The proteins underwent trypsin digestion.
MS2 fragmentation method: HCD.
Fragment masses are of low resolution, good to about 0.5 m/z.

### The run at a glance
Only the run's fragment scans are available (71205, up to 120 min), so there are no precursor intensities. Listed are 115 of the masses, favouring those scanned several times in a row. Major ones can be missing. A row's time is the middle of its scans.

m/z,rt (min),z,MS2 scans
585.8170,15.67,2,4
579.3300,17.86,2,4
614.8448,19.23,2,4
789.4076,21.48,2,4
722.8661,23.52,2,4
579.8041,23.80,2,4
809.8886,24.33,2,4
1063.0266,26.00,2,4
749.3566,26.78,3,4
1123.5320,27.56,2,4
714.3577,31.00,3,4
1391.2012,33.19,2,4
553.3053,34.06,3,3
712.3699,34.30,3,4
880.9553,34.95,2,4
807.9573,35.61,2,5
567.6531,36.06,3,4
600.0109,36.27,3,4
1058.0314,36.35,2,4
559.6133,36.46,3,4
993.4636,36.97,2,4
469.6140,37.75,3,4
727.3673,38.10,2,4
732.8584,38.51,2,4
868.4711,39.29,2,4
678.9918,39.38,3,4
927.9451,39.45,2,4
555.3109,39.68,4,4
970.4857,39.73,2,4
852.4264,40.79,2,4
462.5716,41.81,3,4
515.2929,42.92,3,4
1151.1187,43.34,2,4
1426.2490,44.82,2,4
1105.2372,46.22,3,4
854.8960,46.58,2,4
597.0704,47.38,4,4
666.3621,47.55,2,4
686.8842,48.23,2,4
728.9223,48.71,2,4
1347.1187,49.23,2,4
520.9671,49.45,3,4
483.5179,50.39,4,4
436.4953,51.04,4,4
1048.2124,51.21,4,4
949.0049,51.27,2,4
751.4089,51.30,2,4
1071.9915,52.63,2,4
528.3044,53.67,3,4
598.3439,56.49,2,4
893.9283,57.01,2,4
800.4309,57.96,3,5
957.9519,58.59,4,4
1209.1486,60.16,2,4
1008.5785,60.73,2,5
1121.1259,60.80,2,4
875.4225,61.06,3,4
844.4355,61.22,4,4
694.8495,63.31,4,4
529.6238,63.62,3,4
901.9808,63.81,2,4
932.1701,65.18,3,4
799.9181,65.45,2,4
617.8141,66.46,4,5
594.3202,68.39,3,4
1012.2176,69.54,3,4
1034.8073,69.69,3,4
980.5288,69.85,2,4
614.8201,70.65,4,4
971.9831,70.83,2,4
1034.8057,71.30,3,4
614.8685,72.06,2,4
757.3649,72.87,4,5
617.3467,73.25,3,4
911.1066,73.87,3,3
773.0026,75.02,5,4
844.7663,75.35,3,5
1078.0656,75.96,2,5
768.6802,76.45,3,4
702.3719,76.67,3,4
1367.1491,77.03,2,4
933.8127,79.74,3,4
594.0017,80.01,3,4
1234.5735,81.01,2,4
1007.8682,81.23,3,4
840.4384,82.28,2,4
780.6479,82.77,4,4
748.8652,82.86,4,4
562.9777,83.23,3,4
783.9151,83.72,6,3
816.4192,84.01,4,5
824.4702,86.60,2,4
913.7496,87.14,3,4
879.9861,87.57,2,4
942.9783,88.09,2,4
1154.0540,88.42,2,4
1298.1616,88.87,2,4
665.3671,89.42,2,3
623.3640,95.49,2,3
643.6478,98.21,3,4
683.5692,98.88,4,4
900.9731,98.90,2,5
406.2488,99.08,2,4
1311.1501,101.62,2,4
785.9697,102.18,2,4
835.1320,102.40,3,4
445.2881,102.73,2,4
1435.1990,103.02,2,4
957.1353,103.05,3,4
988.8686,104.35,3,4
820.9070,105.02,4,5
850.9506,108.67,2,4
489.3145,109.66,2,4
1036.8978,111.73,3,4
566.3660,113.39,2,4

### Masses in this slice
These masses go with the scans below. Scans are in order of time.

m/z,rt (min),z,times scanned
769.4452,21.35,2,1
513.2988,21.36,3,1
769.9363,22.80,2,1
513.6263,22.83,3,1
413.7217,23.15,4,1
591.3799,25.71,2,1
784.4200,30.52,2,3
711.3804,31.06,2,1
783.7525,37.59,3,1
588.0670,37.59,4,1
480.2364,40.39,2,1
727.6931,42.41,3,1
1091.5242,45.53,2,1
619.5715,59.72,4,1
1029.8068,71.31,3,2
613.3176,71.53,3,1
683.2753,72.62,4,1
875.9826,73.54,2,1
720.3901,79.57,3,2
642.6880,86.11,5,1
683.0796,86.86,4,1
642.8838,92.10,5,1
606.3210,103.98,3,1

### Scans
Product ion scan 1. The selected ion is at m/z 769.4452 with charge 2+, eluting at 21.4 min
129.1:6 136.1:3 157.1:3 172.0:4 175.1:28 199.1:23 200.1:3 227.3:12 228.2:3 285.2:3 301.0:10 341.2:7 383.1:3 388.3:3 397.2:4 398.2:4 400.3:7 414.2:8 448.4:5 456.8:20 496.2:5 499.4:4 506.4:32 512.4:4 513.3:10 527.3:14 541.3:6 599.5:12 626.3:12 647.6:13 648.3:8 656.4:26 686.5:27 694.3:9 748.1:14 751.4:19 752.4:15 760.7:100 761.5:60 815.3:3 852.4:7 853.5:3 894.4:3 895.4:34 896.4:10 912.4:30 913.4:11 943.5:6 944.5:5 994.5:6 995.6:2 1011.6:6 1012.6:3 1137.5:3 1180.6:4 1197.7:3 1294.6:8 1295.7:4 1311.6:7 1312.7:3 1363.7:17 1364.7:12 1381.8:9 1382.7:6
Identified fragments: y1 = 175.1, y3 = 388.3, y6 = 686.5, y8 = 912.4, y8++ = 456.8, y9 = 1011.6, y9++ = 506.4, y11 = 1197.7, y11++ = 599.5, y12 = 1311.6, y12++ = 656.4, b2 = 227.3, b3 = 341.2, b4 = 398.2, b5 = 527.3, b6 = 626.3, b8 = 852.4, b13 = 1363.7, y1-H2O = 157.1, y8-H2O = 894.4, y8-NH3 = 895.4, y11-NH3 = 1180.6, y12-NH3 = 1294.6, y12-H2O++ = 647.6, a2 = 199.1, p-H2O++ = 760.7, b8 isotope = 853.5, y8-NH3 isotope = 896.4, y8 isotope = 913.4, y9 isotope = 1012.6, y12-NH3 isotope = 1295.7, y12 isotope = 1312.7, b13 isotope = 1364.7
Peptide: IINGEVPEGLKGRR
P(correct): 99%

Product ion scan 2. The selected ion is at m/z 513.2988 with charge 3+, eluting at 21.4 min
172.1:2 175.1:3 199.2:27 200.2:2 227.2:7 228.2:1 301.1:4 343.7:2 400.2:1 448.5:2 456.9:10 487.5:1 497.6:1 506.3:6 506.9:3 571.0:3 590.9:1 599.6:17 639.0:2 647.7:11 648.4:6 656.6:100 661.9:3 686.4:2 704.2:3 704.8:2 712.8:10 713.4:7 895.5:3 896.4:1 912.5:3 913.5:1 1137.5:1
The same neutral mass as scan 1, in a different charge state and at about the same time. The peaks in common include scan 1's b2, y1, y6, y8, y8++, y9++, y11++ and y12++.
Identified fragments: y1 = 175.1, y6 = 686.4, y8 = 912.5, y8++ = 456.9, y9++ = 506.3, y10++ = 571.0, y11++ = 599.6, y12++ = 656.6, y13++ = 712.8, b2 = 227.2, y8-NH3 = 895.5, a2 = 199.2, y12-H2O++ or y12-NH3++ = 647.7, y8-NH3 isotope = 896.4, y8 isotope = 913.5
Peptide: IINGEVPEGLKGRR
P(correct): 99%

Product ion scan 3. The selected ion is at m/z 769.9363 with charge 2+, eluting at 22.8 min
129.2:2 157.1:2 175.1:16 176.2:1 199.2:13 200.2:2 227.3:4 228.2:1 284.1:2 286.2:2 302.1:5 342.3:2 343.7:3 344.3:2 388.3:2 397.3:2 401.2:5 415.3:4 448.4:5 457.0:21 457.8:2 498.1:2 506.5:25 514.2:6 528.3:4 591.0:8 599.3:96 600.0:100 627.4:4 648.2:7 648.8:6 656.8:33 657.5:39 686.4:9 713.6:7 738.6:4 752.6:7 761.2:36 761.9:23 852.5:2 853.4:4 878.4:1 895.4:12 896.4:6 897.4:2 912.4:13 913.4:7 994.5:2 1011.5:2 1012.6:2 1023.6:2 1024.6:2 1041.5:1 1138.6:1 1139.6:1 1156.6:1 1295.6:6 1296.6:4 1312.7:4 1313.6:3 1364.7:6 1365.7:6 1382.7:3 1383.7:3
Relative to scan 1, this peptide measures about 0.98 Da heavier. Shared peaks include that scan's b2, y1, y3, y6, y8, y8++, y9++ and y12++.
Identified fragments: y1 = 175.1, y3 = 388.3, y6 = 686.4, y8 = 912.4, y8++ = 457.0, y9++ = 506.5, y12 = 1312.7, y12++ = 656.8, y13++ = 713.6, b2 = 227.3, b5 = 528.3, b6 = 627.4, b8 = 853.4, b10 = 1023.6, b13 = 1364.7, y1-H2O = 157.1, y8-NH3 = 895.4, y12-NH3 = 1295.6, a2 = 199.2, y11++ or a6 = 599.3, p-H2O++ = 761.2, p-NH3++ = 761.9, y8-NH3 isotope = 896.4, y8 isotope = 913.4, b10 isotope = 1024.6, y12-NH3 isotope = 1296.6, y12 isotope = 1313.6, b13 isotope = 1365.7
Peptide: IIN[Deamidated]GEVPEGLKGRR
P(correct): 99%

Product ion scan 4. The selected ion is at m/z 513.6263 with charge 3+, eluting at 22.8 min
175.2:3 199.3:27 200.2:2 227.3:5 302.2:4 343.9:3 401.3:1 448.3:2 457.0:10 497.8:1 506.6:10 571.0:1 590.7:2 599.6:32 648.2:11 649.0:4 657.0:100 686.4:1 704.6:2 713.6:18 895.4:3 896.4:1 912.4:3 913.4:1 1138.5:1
The same neutral mass as scan 3, in a different charge state and at about the same time. The peaks in common include that scan's b2, y1, y8, y8++, y9++, y12++ and y13++.
Identified fragments: y1 = 175.2, y6++ = 343.9, y8 = 912.4, y8++ = 457.0, y9++ = 506.6, y11++ = 599.6, y12++ = 657.0, y13++ = 713.6, b2 = 227.3, y8-NH3 = 895.4, a2 = 199.3, y12-H2O++ or y12-NH3++ = 648.2, y8-NH3 isotope = 896.4, y8 isotope = 913.4
Peptide: IIN[Deamidated]GEVPEGLKGRR
P(correct): 90%

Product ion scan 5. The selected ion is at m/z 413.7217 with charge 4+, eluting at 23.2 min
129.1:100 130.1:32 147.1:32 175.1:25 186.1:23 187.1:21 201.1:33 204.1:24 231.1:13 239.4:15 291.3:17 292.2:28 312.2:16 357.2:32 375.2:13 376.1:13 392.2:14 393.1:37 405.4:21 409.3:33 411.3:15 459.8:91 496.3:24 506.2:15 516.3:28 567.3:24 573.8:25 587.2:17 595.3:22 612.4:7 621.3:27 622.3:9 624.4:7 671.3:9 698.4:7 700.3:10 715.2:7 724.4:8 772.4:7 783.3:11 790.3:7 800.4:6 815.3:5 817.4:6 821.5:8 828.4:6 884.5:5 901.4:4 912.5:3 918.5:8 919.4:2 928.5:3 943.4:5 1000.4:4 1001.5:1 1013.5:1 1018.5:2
Identified fragments: y1 = 147.1, y2 = 204.1, y4++ = 231.1, y8 = 918.5, y8++ = 459.8, y9++ = 516.3, y10++ = 573.8, b2 = 292.2, b3 = 393.1, b4 = 506.2, b5 = 621.3, y1-H2O = 129.1, y2-H2O = 186.1, y7-NH3 = 800.4, y8-NH3 = 901.4, y9-H2O = 1013.5, b3-H2O = 375.2, b3-NH3 = 376.1, b5 isotope = 622.3, y8 isotope = 919.4
Peptide: KYTIDLTERAEQGK
P(correct): 99%

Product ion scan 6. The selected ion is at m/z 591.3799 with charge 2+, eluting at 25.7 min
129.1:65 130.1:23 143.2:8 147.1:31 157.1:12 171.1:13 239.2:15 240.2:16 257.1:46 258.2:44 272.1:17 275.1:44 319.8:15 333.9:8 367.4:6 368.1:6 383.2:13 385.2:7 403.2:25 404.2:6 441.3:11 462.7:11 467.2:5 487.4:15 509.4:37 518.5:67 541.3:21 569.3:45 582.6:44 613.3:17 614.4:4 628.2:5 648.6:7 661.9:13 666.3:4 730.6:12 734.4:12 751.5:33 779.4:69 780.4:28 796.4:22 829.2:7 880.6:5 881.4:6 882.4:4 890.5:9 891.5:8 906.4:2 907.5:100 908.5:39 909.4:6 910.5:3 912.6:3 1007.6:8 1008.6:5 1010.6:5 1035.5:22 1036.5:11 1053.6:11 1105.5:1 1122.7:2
Identified fragments: y1 = 147.1, y2 = 275.1, y3 = 403.2, y5 = 613.3, y7 = 912.6, b3 = 383.2, b4 = 569.3, b5 = 666.3, b6 = 779.4, b7 = 907.5, b8 = 1035.5, b8++ = 518.5, y2-H2O = 257.1, y3-H2O = 385.2, b7-NH3 = 890.5, a1 = 129.1, a4 = 541.3, a8 or y8-H2O = 1007.6, p-H2O++ = 582.6, y3 isotope = 404.2, y5 isotope = 614.4, b6 isotope = 780.4, b7 isotope = 908.5, b8 isotope = 1036.5
Peptide: RLLWPIKQK
P(correct): 99%

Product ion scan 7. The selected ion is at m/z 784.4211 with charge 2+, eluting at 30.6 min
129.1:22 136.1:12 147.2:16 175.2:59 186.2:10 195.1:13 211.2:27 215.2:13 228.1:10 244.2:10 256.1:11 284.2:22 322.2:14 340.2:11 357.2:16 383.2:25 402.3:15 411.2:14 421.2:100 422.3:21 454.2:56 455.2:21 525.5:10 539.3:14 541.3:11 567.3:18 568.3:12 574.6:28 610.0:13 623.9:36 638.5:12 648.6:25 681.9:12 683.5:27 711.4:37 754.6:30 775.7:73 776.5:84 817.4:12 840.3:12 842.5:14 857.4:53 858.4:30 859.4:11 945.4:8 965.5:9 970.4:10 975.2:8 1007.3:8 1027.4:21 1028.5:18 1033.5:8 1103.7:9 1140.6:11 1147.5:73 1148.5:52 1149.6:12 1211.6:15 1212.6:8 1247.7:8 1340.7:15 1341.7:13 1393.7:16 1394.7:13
Identified fragments: y1 = 175.2, y2 = 322.2, y3 = 421.2, y7 = 857.4, y8 = 970.4, y9 = 1027.4, y10 = 1140.6, y11 = 1211.6, y12 = 1340.7, b2 = 228.1, b3 = 357.2, b5 = 541.3, b7 = 711.4, b9 = 945.4, b11 = 1147.5, b12++ = 623.9, b13 = 1393.7, b3-NH3 = 340.2, b4-NH3 = 411.2, p-H2O++ = 775.7, y3 isotope = 422.3, y7 isotope = 858.4, b11 isotope = 1148.5, y11 isotope = 1212.6, y12 isotope = 1341.7, b13 isotope = 1394.7
Peptide: AREALGLPHSDVFR
P(correct): 99%

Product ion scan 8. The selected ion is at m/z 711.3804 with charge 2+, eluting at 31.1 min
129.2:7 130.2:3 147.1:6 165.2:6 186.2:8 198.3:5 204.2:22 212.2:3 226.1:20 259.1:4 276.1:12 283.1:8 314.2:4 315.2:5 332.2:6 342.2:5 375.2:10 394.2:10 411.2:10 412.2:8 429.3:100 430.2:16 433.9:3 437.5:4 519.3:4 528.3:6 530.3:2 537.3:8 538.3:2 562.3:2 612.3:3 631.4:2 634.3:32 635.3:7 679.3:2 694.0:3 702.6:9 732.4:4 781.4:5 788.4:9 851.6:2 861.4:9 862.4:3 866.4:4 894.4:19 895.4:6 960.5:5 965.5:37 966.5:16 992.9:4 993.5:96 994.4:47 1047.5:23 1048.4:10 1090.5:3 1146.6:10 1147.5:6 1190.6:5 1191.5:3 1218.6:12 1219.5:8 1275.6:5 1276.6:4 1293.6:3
Identified fragments: y1 = 147.1, y2 = 204.2, y3 = 332.2, y4 = 429.3, y5 = 528.3, y7 = 788.4, y11 = 1293.6, b5 = 519.3, b6 = 634.3, b7 = 781.4, b8 = 894.4, b9 = 993.5, b10 = 1090.5, b11 = 1218.6, b12 = 1275.6, y2-H2O = 186.2, y3-H2O = 314.2, y3-NH3 = 315.2, y4-H2O = 411.2, a8 = 866.4, a9 = 965.5, a11 = 1190.6, p-H2O++ = 702.6, y4 isotope = 430.2, b6 isotope = 635.3, b8 isotope = 895.4, b9 isotope = 994.4, b11 isotope = 1219.5
Peptide: AGYARN[Deamidated]FLVPQGK
P(correct): 99%

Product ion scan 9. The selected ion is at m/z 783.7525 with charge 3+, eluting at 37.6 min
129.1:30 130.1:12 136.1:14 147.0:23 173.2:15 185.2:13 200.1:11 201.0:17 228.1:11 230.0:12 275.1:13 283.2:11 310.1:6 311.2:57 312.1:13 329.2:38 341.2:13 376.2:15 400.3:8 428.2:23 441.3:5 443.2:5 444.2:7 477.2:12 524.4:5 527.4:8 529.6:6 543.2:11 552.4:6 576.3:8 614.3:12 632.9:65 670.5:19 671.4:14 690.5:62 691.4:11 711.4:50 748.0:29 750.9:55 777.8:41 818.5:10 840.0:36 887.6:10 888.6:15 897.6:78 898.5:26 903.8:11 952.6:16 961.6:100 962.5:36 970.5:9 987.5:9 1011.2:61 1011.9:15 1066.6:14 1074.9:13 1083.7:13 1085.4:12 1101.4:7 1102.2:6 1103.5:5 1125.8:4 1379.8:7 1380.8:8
Identified fragments: y1 = 147.0, y3 = 275.1, y4 = 376.2, y5 = 477.2, y6 = 576.3, y9 = 888.6, y12++ = 632.9, y13 = 1379.8, y13++ = 690.5, y14++ = 748.0, y16++ = 840.0, y17++ = 897.6, y18++ = 961.6, y19++ = 1011.2, y20++ = 1074.9, y21++ = 1125.8, y21+++ = 750.9, b2 = 201.0, b3 = 329.2, b9 = 970.5, b10 = 1085.4, b10++ = 543.2, b16++ = 887.6, b18++ = 987.5, b20++ = 1066.6, b20+++ = 711.4, y1-H2O = 129.1, y2-H2O = 200.1, b3-H2O = 311.2, a2 = 173.2, b4 or b8++ = 428.2, y18-H2O++ or b9-H2O = 952.6, p-H2O+++ = 777.8, Imm-Y = 136.1
Peptide: VTQVKDLAN[Deamidated]DGYRAIQVTTGAK
P(correct): 98%

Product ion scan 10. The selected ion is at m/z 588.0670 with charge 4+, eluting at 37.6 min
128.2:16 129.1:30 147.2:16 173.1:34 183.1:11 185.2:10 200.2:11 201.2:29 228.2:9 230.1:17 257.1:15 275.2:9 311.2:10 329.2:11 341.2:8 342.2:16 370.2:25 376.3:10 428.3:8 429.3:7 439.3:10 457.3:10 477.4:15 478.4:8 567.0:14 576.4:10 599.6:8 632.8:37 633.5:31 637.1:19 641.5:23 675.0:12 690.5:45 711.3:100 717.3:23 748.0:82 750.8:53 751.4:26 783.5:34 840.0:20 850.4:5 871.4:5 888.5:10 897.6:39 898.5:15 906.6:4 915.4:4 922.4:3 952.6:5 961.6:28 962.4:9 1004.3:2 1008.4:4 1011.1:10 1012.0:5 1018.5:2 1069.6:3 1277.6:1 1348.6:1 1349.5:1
The same neutral mass as scan 9, at another charge and at about the same time. The peaks in common include scan 9's y12++, y13++, y14++, y16++, y17++, y18++, y19++ and y21+++.
Identified fragments: y1 = 147.2, y3 = 275.2, y4 = 376.3, y5 = 477.4, y6 = 576.4, y9 = 888.5, y12++ = 632.8, y13++ = 690.5, y14++ = 748.0, y15++ = 783.5, y16++ = 840.0, y17++ = 897.6, y18++ = 961.6, y18+++ = 641.5, y19++ = 1011.1, y20+++ = 717.3, y21+++ = 750.8, b2 = 201.2, b3 = 329.2, b4 = 428.3, y1-H2O = 129.1, y2-H2O = 200.2, y3-H2O = 257.1, y9-NH3 = 871.4, b2-H2O = 183.1, b3-H2O = 311.2, a2 = 173.1, b20+++ or y20-H2O+++ = 711.3
Peptide: VTQVKDLAN[Deamidated]DGYRAIQVTTGAK
P(correct): 95%

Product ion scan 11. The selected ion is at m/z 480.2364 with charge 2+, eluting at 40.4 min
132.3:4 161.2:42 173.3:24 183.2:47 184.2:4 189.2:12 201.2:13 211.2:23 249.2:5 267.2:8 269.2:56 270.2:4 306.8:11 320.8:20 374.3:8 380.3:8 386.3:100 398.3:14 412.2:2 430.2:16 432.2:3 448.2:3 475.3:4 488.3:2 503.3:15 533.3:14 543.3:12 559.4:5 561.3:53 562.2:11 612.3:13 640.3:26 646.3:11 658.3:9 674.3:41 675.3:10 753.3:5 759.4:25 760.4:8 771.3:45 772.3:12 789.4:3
Identified fragments: y1 = 132.3, y2 = 269.2, y3 = 398.3, y4 = 561.3, y5 = 674.3, y6 = 771.3, y6++ = 386.3, b2 = 189.2, y3-H2O = 380.3, y4-H2O = 543.3, y6-H2O = 753.3, a2 = 161.2, y5 isotope = 675.3, y6 isotope = 772.3
Peptide: GMPLYEHI
P(correct): 99%

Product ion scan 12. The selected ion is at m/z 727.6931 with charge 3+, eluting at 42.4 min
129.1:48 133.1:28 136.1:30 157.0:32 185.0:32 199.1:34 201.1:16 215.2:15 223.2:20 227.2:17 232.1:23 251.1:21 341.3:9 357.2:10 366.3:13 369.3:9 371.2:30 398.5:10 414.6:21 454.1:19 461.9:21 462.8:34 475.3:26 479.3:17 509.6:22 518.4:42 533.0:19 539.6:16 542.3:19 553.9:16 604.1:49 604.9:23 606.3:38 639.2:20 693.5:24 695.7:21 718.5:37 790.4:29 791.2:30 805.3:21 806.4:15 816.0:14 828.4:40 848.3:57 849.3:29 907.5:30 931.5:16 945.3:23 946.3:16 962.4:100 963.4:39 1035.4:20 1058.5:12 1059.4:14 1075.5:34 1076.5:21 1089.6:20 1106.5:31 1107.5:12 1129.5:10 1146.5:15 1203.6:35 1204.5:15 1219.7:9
Identified fragments: y2 = 232.1, y4 = 475.3, y5 = 606.3, y7 = 791.2, y8 = 848.3, y9 = 962.4, y10 = 1075.5, y11 = 1146.5, b2 = 185.0, b4 = 369.3, b9++ = 454.1, b10 = 1035.4, b10++ = 518.4, b11 = 1106.5, b11++ = 553.9, b12 = 1219.7, b14++ = 695.7, y10-NH3 = 1058.5, y11-NH3 = 1129.5, a2 or y1-H2O = 157.0, y8 isotope = 849.3, y9 isotope = 963.4, y10 isotope = 1076.5, b11 isotope = 1107.5
Peptide: LAIAHSADQQALNGGQMGWGR
P(correct): 99%

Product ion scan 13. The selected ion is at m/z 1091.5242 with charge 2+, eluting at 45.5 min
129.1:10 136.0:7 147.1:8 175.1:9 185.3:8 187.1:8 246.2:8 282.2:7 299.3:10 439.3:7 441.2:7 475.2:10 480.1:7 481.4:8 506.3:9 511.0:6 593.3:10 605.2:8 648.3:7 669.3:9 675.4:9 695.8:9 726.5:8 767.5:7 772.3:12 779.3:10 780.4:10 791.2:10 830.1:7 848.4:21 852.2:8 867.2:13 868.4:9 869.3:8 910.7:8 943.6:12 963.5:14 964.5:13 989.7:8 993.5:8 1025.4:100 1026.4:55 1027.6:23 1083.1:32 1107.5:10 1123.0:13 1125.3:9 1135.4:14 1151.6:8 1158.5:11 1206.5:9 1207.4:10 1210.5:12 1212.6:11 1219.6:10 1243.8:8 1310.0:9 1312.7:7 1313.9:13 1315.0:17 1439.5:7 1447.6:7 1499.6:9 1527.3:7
Against scan 12, this peptide measures about 0.98 Da heavier. Shared peaks include that scan's b12, y4 and y8.
Identified fragments: y1 = 175.1, y4 = 475.2, y8 = 848.4, y9 = 963.5, b5 = 506.3, b6 = 593.3, b8 = 779.3, b12 = 1219.6, y16-H2O++ = 830.1
Peptide: LAIAHSADQQALN[Deamidated]GGQMGWGR
P(correct): 85%

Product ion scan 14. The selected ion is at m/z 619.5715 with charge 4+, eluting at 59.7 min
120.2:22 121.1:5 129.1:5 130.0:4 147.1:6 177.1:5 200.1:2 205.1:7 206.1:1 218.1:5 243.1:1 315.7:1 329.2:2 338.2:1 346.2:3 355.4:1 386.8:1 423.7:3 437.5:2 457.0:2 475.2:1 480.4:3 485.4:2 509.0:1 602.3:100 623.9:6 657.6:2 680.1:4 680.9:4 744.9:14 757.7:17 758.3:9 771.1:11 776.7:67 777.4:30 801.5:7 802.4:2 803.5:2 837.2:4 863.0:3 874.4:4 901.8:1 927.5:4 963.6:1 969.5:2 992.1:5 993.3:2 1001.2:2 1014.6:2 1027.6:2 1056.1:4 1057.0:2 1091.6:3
Identified fragments: y1 = 147.1, y2 = 218.1, y3 = 346.2, y10++ = 623.9, y12++ = 744.9, y13++ = 801.5, y14++ = 837.2, y19+++ = 757.7, y20+++ = 776.7, b2 = 205.1, b8 = 874.4, b15++ = 863.0, b17++ = 1001.2, b20+++ = 777.4, y1-H2O = 129.1, y2-H2O = 200.1, b16-H2O++ = 927.5, b17-H2O++ = 992.1, a2 = 177.1, Imm-F = 120.2
Peptide: FGGNEK[Acetyl]QALELPRELFEEQAK
P(correct): 65%
Alternatives: [Acetyl]-FGGNEKQALELPRELFEEQAK (15%)
These differ only in where the modification sits.

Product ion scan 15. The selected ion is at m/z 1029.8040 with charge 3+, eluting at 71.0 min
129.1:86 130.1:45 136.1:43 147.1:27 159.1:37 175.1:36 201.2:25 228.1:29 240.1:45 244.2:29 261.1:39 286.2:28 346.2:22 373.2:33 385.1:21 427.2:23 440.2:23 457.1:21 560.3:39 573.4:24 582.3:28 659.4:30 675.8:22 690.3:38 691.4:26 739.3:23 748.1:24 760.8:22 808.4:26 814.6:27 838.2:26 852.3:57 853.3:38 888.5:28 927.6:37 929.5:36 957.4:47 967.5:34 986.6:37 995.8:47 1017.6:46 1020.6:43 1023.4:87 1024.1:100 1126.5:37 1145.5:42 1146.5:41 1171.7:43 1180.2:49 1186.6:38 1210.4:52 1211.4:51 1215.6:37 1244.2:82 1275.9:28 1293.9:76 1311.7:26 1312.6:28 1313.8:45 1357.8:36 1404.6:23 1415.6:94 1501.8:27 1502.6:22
Identified fragments: y1 = 147.1, y3 = 261.1, y8 = 852.3, y12 = 1210.4, y13 = 1311.7, y23++ = 1244.2, y24++ = 1293.9, y26++ = 1357.8, y27++ = 1415.6, y28+++ = 986.6, b3 = 373.2, b9 = 929.5, b15++ = 814.6, b16++ = 888.5, b24++ = 1275.9, y1-H2O = 129.1, b6-H2O = 582.3, b26-H2O++ = 1404.6, b18++ or y9 = 967.5, p-H2O+++ = 1023.4, y8 isotope = 853.3
Peptide: EKDGAVEAEDRVTIDFTGSVDGEEFEGGK picked at isotope +1
P(correct): 30%

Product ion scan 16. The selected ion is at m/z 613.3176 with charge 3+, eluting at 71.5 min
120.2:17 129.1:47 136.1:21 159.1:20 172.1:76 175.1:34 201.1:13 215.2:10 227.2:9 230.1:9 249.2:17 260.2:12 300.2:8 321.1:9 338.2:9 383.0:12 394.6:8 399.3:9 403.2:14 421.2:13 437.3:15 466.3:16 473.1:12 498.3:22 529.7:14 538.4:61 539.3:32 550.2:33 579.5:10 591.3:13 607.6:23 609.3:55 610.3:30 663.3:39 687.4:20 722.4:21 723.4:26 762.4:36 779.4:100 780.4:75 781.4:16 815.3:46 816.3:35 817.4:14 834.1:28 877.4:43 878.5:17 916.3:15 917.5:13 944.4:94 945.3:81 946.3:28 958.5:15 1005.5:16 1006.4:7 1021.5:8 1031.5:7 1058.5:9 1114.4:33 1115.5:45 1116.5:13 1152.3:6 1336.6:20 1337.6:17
Identified fragments: y1 = 175.1, y3 = 421.2, y4 = 550.2, y5 = 663.3, y6 = 762.4, y7 = 877.4, y8 = 1005.5, y11 = 1336.6, y14++ = 834.1, b1 = 172.1, b5++ = 300.2, y3-H2O = 403.2, b7-H2O = 815.3, b9-H2O++ = 529.7, p-H2O+++ = 607.6, y7 isotope = 878.5, y8 isotope = 1006.4, y11 isotope = 1337.6
Peptide: [Acetyl]-ETTKPSFQDVLEFVR
P(correct): 99%

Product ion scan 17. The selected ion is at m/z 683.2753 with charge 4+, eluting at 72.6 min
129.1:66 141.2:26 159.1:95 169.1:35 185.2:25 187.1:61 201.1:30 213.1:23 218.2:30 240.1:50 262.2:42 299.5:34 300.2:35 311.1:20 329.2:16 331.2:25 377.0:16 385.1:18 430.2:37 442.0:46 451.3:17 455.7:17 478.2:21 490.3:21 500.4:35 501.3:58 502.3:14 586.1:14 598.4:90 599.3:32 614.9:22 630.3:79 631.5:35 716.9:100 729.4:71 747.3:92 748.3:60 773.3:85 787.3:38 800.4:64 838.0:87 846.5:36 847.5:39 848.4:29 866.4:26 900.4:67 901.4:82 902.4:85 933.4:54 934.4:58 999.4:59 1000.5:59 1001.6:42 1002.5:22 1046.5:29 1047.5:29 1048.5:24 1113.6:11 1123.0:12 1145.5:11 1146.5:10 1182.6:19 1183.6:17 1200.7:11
Identified fragments: no assignments
Peptide: no reliable match

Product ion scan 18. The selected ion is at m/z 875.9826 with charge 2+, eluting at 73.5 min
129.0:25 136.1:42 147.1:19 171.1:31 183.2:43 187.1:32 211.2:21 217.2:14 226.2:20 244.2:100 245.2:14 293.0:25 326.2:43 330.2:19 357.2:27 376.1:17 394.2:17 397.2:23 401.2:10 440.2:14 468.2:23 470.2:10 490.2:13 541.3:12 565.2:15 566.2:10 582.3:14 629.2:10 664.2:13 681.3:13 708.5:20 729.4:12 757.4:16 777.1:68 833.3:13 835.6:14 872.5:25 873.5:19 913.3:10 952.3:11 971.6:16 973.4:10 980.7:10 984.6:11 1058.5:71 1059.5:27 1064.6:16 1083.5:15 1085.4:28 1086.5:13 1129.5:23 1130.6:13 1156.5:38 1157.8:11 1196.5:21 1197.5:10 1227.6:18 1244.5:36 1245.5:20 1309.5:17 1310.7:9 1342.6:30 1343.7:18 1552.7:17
Identified fragments: y1 = 147.1, y2 = 244.2, y3 = 357.2, y4 = 470.2, y5 = 541.3, y7 = 757.4, y8 = 872.5, y9 = 971.6, y10 = 1085.4, y11 = 1156.5, y12 = 1227.6, y13 = 1342.6, y15 = 1552.7, y15++ = 777.1, y1-H2O = 129.0, y2-H2O = 226.2, a2 = 171.1, y10 isotope = 1086.5, y13 isotope = 1343.7
Peptide: VVPLDAANVDTDAIIPK
P(correct): 99%

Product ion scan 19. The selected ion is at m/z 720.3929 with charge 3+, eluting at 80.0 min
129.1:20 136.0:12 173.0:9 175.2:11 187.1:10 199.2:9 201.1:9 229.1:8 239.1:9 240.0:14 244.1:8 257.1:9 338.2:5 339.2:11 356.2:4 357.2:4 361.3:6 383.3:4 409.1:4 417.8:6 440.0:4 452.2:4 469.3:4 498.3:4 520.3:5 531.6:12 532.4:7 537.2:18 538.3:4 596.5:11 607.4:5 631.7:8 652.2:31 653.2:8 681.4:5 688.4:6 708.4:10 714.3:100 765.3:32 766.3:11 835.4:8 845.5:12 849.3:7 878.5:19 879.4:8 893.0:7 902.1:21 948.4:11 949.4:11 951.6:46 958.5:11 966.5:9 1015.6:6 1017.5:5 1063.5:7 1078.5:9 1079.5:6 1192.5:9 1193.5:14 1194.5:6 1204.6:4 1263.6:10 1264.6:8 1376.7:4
Identified fragments: y1 = 175.2, y3 = 409.1, y4 = 537.2, y5 = 652.2, y6 = 765.3, y6++ = 383.3, y7 = 878.5, y8 = 949.4, y9 = 1078.5, y10 = 1193.5, y14++ = 845.5, y15++ = 902.1, y16++ = 951.6, y17++ = 1015.6, b2 = 257.1, b2++ = 129.1, b3 = 356.2, b4 = 469.3, y15-H2O++ = 893.0, b2-H2O = 239.1, b2-NH3 = 240.0, b3-NH3 = 339.2, b4-NH3 = 452.2, b7-NH3 = 835.4, b9-NH3 = 1063.5, b10-NH3 = 1192.5, b10-H2O++ = 596.5, b11-NH3 = 1263.6, b11-H2O++ = 631.7, b12-NH3 = 1376.7, b12-H2O++ = 688.4, p-H2O+++ = 714.3, Imm-Y = 136.0, y4 isotope = 538.3, y5 isotope = 653.2, y6 isotope = 766.3, y7 isotope = 879.4, y9 isotope = 1079.5, y10 isotope = 1194.5, b11-NH3 isotope = 1264.6
Peptide: QQVLNRLIDEALLDQYAR picked at isotope +1
P(correct): 99%

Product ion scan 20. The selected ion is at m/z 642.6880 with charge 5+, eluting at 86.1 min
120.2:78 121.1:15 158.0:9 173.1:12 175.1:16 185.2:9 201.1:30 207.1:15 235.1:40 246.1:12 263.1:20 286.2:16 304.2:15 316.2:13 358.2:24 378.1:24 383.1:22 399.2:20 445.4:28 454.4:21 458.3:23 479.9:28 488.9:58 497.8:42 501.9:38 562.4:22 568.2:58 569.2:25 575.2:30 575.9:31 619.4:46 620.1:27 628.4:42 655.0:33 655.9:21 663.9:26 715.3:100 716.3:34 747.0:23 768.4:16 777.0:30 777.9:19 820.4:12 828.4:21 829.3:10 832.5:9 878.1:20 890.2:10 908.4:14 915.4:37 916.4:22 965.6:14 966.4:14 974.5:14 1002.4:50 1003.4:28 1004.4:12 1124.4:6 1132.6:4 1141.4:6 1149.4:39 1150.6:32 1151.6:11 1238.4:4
Identified fragments: y1 = 175.1, y2 = 246.1, y3 = 383.1, y5 = 568.2, y6 = 715.3, y6++ = 358.2, y7 = 828.4, y8 = 915.4, y8++ = 458.3, y9 = 1002.4, y9++ = 501.9, y10 = 1149.4, y10++ = 575.2, y13++ = 747.0, y14++ = 820.4, y15++ = 878.1, y20+++ = 768.4, b3++ = 207.1, b5++ = 304.2, b9++ = 497.8, b10 = 1141.4, b11++ = 628.4, b12++ = 663.9, b17++ = 974.5, b22+++ = 832.5, y1-NH3 = 158.0, y10-NH3 = 1132.6, b8-NH3 = 890.2, b10-NH3 = 1124.4, b11-NH3 = 1238.4, b14-H2O++ = 777.0, a9 = 966.4, Imm-F = 120.2, y5 isotope = 569.2, y6 isotope = 716.3, y7 isotope = 829.3, y8 isotope = 916.4, y9 isotope = 1003.4, y10 isotope = 1150.6
Peptide: QFHHGDGQSFNAEDFDDIFSSIFGQHAR
P(correct): 99%

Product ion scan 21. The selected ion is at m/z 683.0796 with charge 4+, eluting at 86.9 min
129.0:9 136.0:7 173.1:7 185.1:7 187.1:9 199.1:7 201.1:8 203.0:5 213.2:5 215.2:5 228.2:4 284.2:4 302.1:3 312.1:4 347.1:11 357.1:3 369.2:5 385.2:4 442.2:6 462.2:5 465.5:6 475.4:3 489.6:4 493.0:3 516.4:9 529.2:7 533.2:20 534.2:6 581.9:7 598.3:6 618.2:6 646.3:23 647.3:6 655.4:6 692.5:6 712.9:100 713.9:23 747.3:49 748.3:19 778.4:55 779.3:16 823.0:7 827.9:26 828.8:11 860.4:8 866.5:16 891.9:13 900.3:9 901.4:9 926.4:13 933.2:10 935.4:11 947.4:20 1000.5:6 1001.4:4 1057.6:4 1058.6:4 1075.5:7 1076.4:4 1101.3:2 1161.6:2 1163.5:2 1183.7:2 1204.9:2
Identified fragments: y3 = 347.1, y4 = 462.2, y5 = 533.2, y6 = 646.3, y7 = 747.3, y8 = 860.4, y9 = 947.4, y10 = 1075.5, y16++ = 900.3, b9++ = 516.4, b10++ = 581.9, b11++ = 655.4, b12++ = 712.9, b13++ = 778.4, b14++ = 827.9, b15++ = 891.9, b16++ = 935.4, y1-H2O = 129.0, y10-H2O = 1057.6, y10-NH3 = 1058.6, b16-H2O++ = 926.4, Imm-Y = 136.0, y5 isotope = 534.2, y6 isotope = 647.3, y7 isotope = 748.3, y10 isotope = 1076.4
Peptide: SGDRYVDHTMFDMVQSLTIADSLK
P(correct): 99%

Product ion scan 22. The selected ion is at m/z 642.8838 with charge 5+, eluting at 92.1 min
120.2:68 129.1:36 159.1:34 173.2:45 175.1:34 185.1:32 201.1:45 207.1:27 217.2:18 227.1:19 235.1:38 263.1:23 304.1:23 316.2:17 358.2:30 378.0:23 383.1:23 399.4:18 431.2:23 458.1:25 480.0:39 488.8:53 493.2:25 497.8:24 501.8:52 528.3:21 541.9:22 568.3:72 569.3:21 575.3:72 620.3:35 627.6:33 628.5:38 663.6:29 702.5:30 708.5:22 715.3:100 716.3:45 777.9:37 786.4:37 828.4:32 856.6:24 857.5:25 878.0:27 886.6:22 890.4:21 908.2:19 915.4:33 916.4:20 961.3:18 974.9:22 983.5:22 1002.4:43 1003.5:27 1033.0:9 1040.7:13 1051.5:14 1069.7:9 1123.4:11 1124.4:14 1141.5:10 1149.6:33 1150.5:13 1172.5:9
Compared with scan 20, the neutral mass is about 0.98 Da heavier. The peaks in common include that scan's y7, y8, y8++, y9, y9++, y10, y10++ and y15++.
Identified fragments: y1 = 175.1, y3 = 383.1, y5 = 568.3, y6 = 715.3, y6++ = 358.2, y7 = 828.4, y8 = 915.4, y8++ = 458.1, y9 = 1002.4, y9++ = 501.8, y10 = 1149.6, y10++ = 575.3, y15++ = 878.0, b3++ = 207.1, b5++ = 304.1, b9++ = 497.8, b10 = 1141.5, b14++ = 786.4, b17++ = 974.9, y4-H2O = 493.2, b8-NH3 = 890.4, b10-H2O = 1123.4, b10-NH3 = 1124.4, Imm-F = 120.2, y5 isotope = 569.3, y6 isotope = 716.3, y8 isotope = 916.4, y9 isotope = 1003.5, y10 isotope = 1150.5
Peptide: QFHHGDGQSFN[Deamidated]AEDFDDIFSSIFGQHAR
P(correct): 80%

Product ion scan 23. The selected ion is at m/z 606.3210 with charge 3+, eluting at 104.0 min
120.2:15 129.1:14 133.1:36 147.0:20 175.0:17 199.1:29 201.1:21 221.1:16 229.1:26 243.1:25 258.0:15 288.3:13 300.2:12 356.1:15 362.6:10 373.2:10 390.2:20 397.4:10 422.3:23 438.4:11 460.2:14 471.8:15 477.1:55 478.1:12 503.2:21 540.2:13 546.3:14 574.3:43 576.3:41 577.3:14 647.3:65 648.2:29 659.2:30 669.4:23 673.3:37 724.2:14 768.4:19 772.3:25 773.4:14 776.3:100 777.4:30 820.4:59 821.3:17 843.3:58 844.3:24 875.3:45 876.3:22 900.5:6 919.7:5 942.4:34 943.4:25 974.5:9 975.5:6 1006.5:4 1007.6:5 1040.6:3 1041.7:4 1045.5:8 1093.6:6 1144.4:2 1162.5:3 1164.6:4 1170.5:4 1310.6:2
Identified fragments: y1 = 147.0, y3 = 390.2, y4 = 477.1, y5 = 576.3, y6 = 647.3, y7 = 776.3, y8 = 875.3, y8++ = 438.4, y9 = 974.5, y10 = 1045.5, b5 = 659.2, b6 = 772.3, b7 = 843.3, b7++ = 422.3, b8 = 942.4, b8++ = 471.8, b9 = 1041.7, b10 = 1170.5, y1-H2O = 129.1, y2-H2O = 258.0, y4-NH3 = 460.2, y4 isotope = 478.1, y5 isotope = 577.3, y6 isotope = 648.2, b6 isotope = 773.4, y7 isotope = 777.4, b7 isotope = 844.3, y8 isotope = 876.3, b8 isotope = 943.4, y9 isotope = 975.5
Peptide: MNK[Carbamyl]EILAVVEAVSNEK
P(correct): 30%
Alternatives: [Carbamyl]-MNKEILAVVEAVSNEK (25%)
These differ only in where the modification sits.

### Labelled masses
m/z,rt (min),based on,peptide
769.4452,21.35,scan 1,IINGEVPEGLKGRR
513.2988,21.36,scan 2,IINGEVPEGLKGRR
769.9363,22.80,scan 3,IIN[Deamidated]GEVPEGLKGRR
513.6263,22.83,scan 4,IIN[Deamidated]GEVPEGLKGRR
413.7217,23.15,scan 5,KYTIDLTERAEQGK
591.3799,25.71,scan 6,RLLWPIKQK
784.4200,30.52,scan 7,AREALGLPHSDVFR
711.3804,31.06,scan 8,AGYARN[Deamidated]FLVPQGK
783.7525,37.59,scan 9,VTQVKDLAN[Deamidated]DGYRAIQVTTGAK
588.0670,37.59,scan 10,VTQVKDLAN[Deamidated]DGYRAIQVTTGAK
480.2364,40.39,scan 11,GMPLYEHI
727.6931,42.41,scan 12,LAIAHSADQQALNGGQMGWGR
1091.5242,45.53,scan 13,LAIAHSADQQALN[Deamidated]GGQMGWGR
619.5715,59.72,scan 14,FGGNEK[Acetyl]QALELPRELFEEQAK (uncertain)
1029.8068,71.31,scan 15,EKDGAVEAEDRVTIDFTGSVDGEEFEGGK picked at isotope +1 (only a guess)
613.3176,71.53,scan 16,[Acetyl]-ETTKPSFQDVLEFVR
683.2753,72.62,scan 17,unknown
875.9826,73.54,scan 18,VVPLDAANVDTDAIIPK
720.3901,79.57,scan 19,QQVLNRLIDEALLDQYAR picked at isotope +1
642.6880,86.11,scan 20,QFHHGDGQSFNAEDFDDIFSSIFGQHAR
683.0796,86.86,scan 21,SGDRYVDHTMFDMVQSLTIADSLK
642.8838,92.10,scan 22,QFHHGDGQSFN[Deamidated]AEDFDDIFSSIFGQHAR (uncertain)
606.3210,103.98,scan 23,MNK[Carbamyl]EILAVVEAVSNEK (only a guess)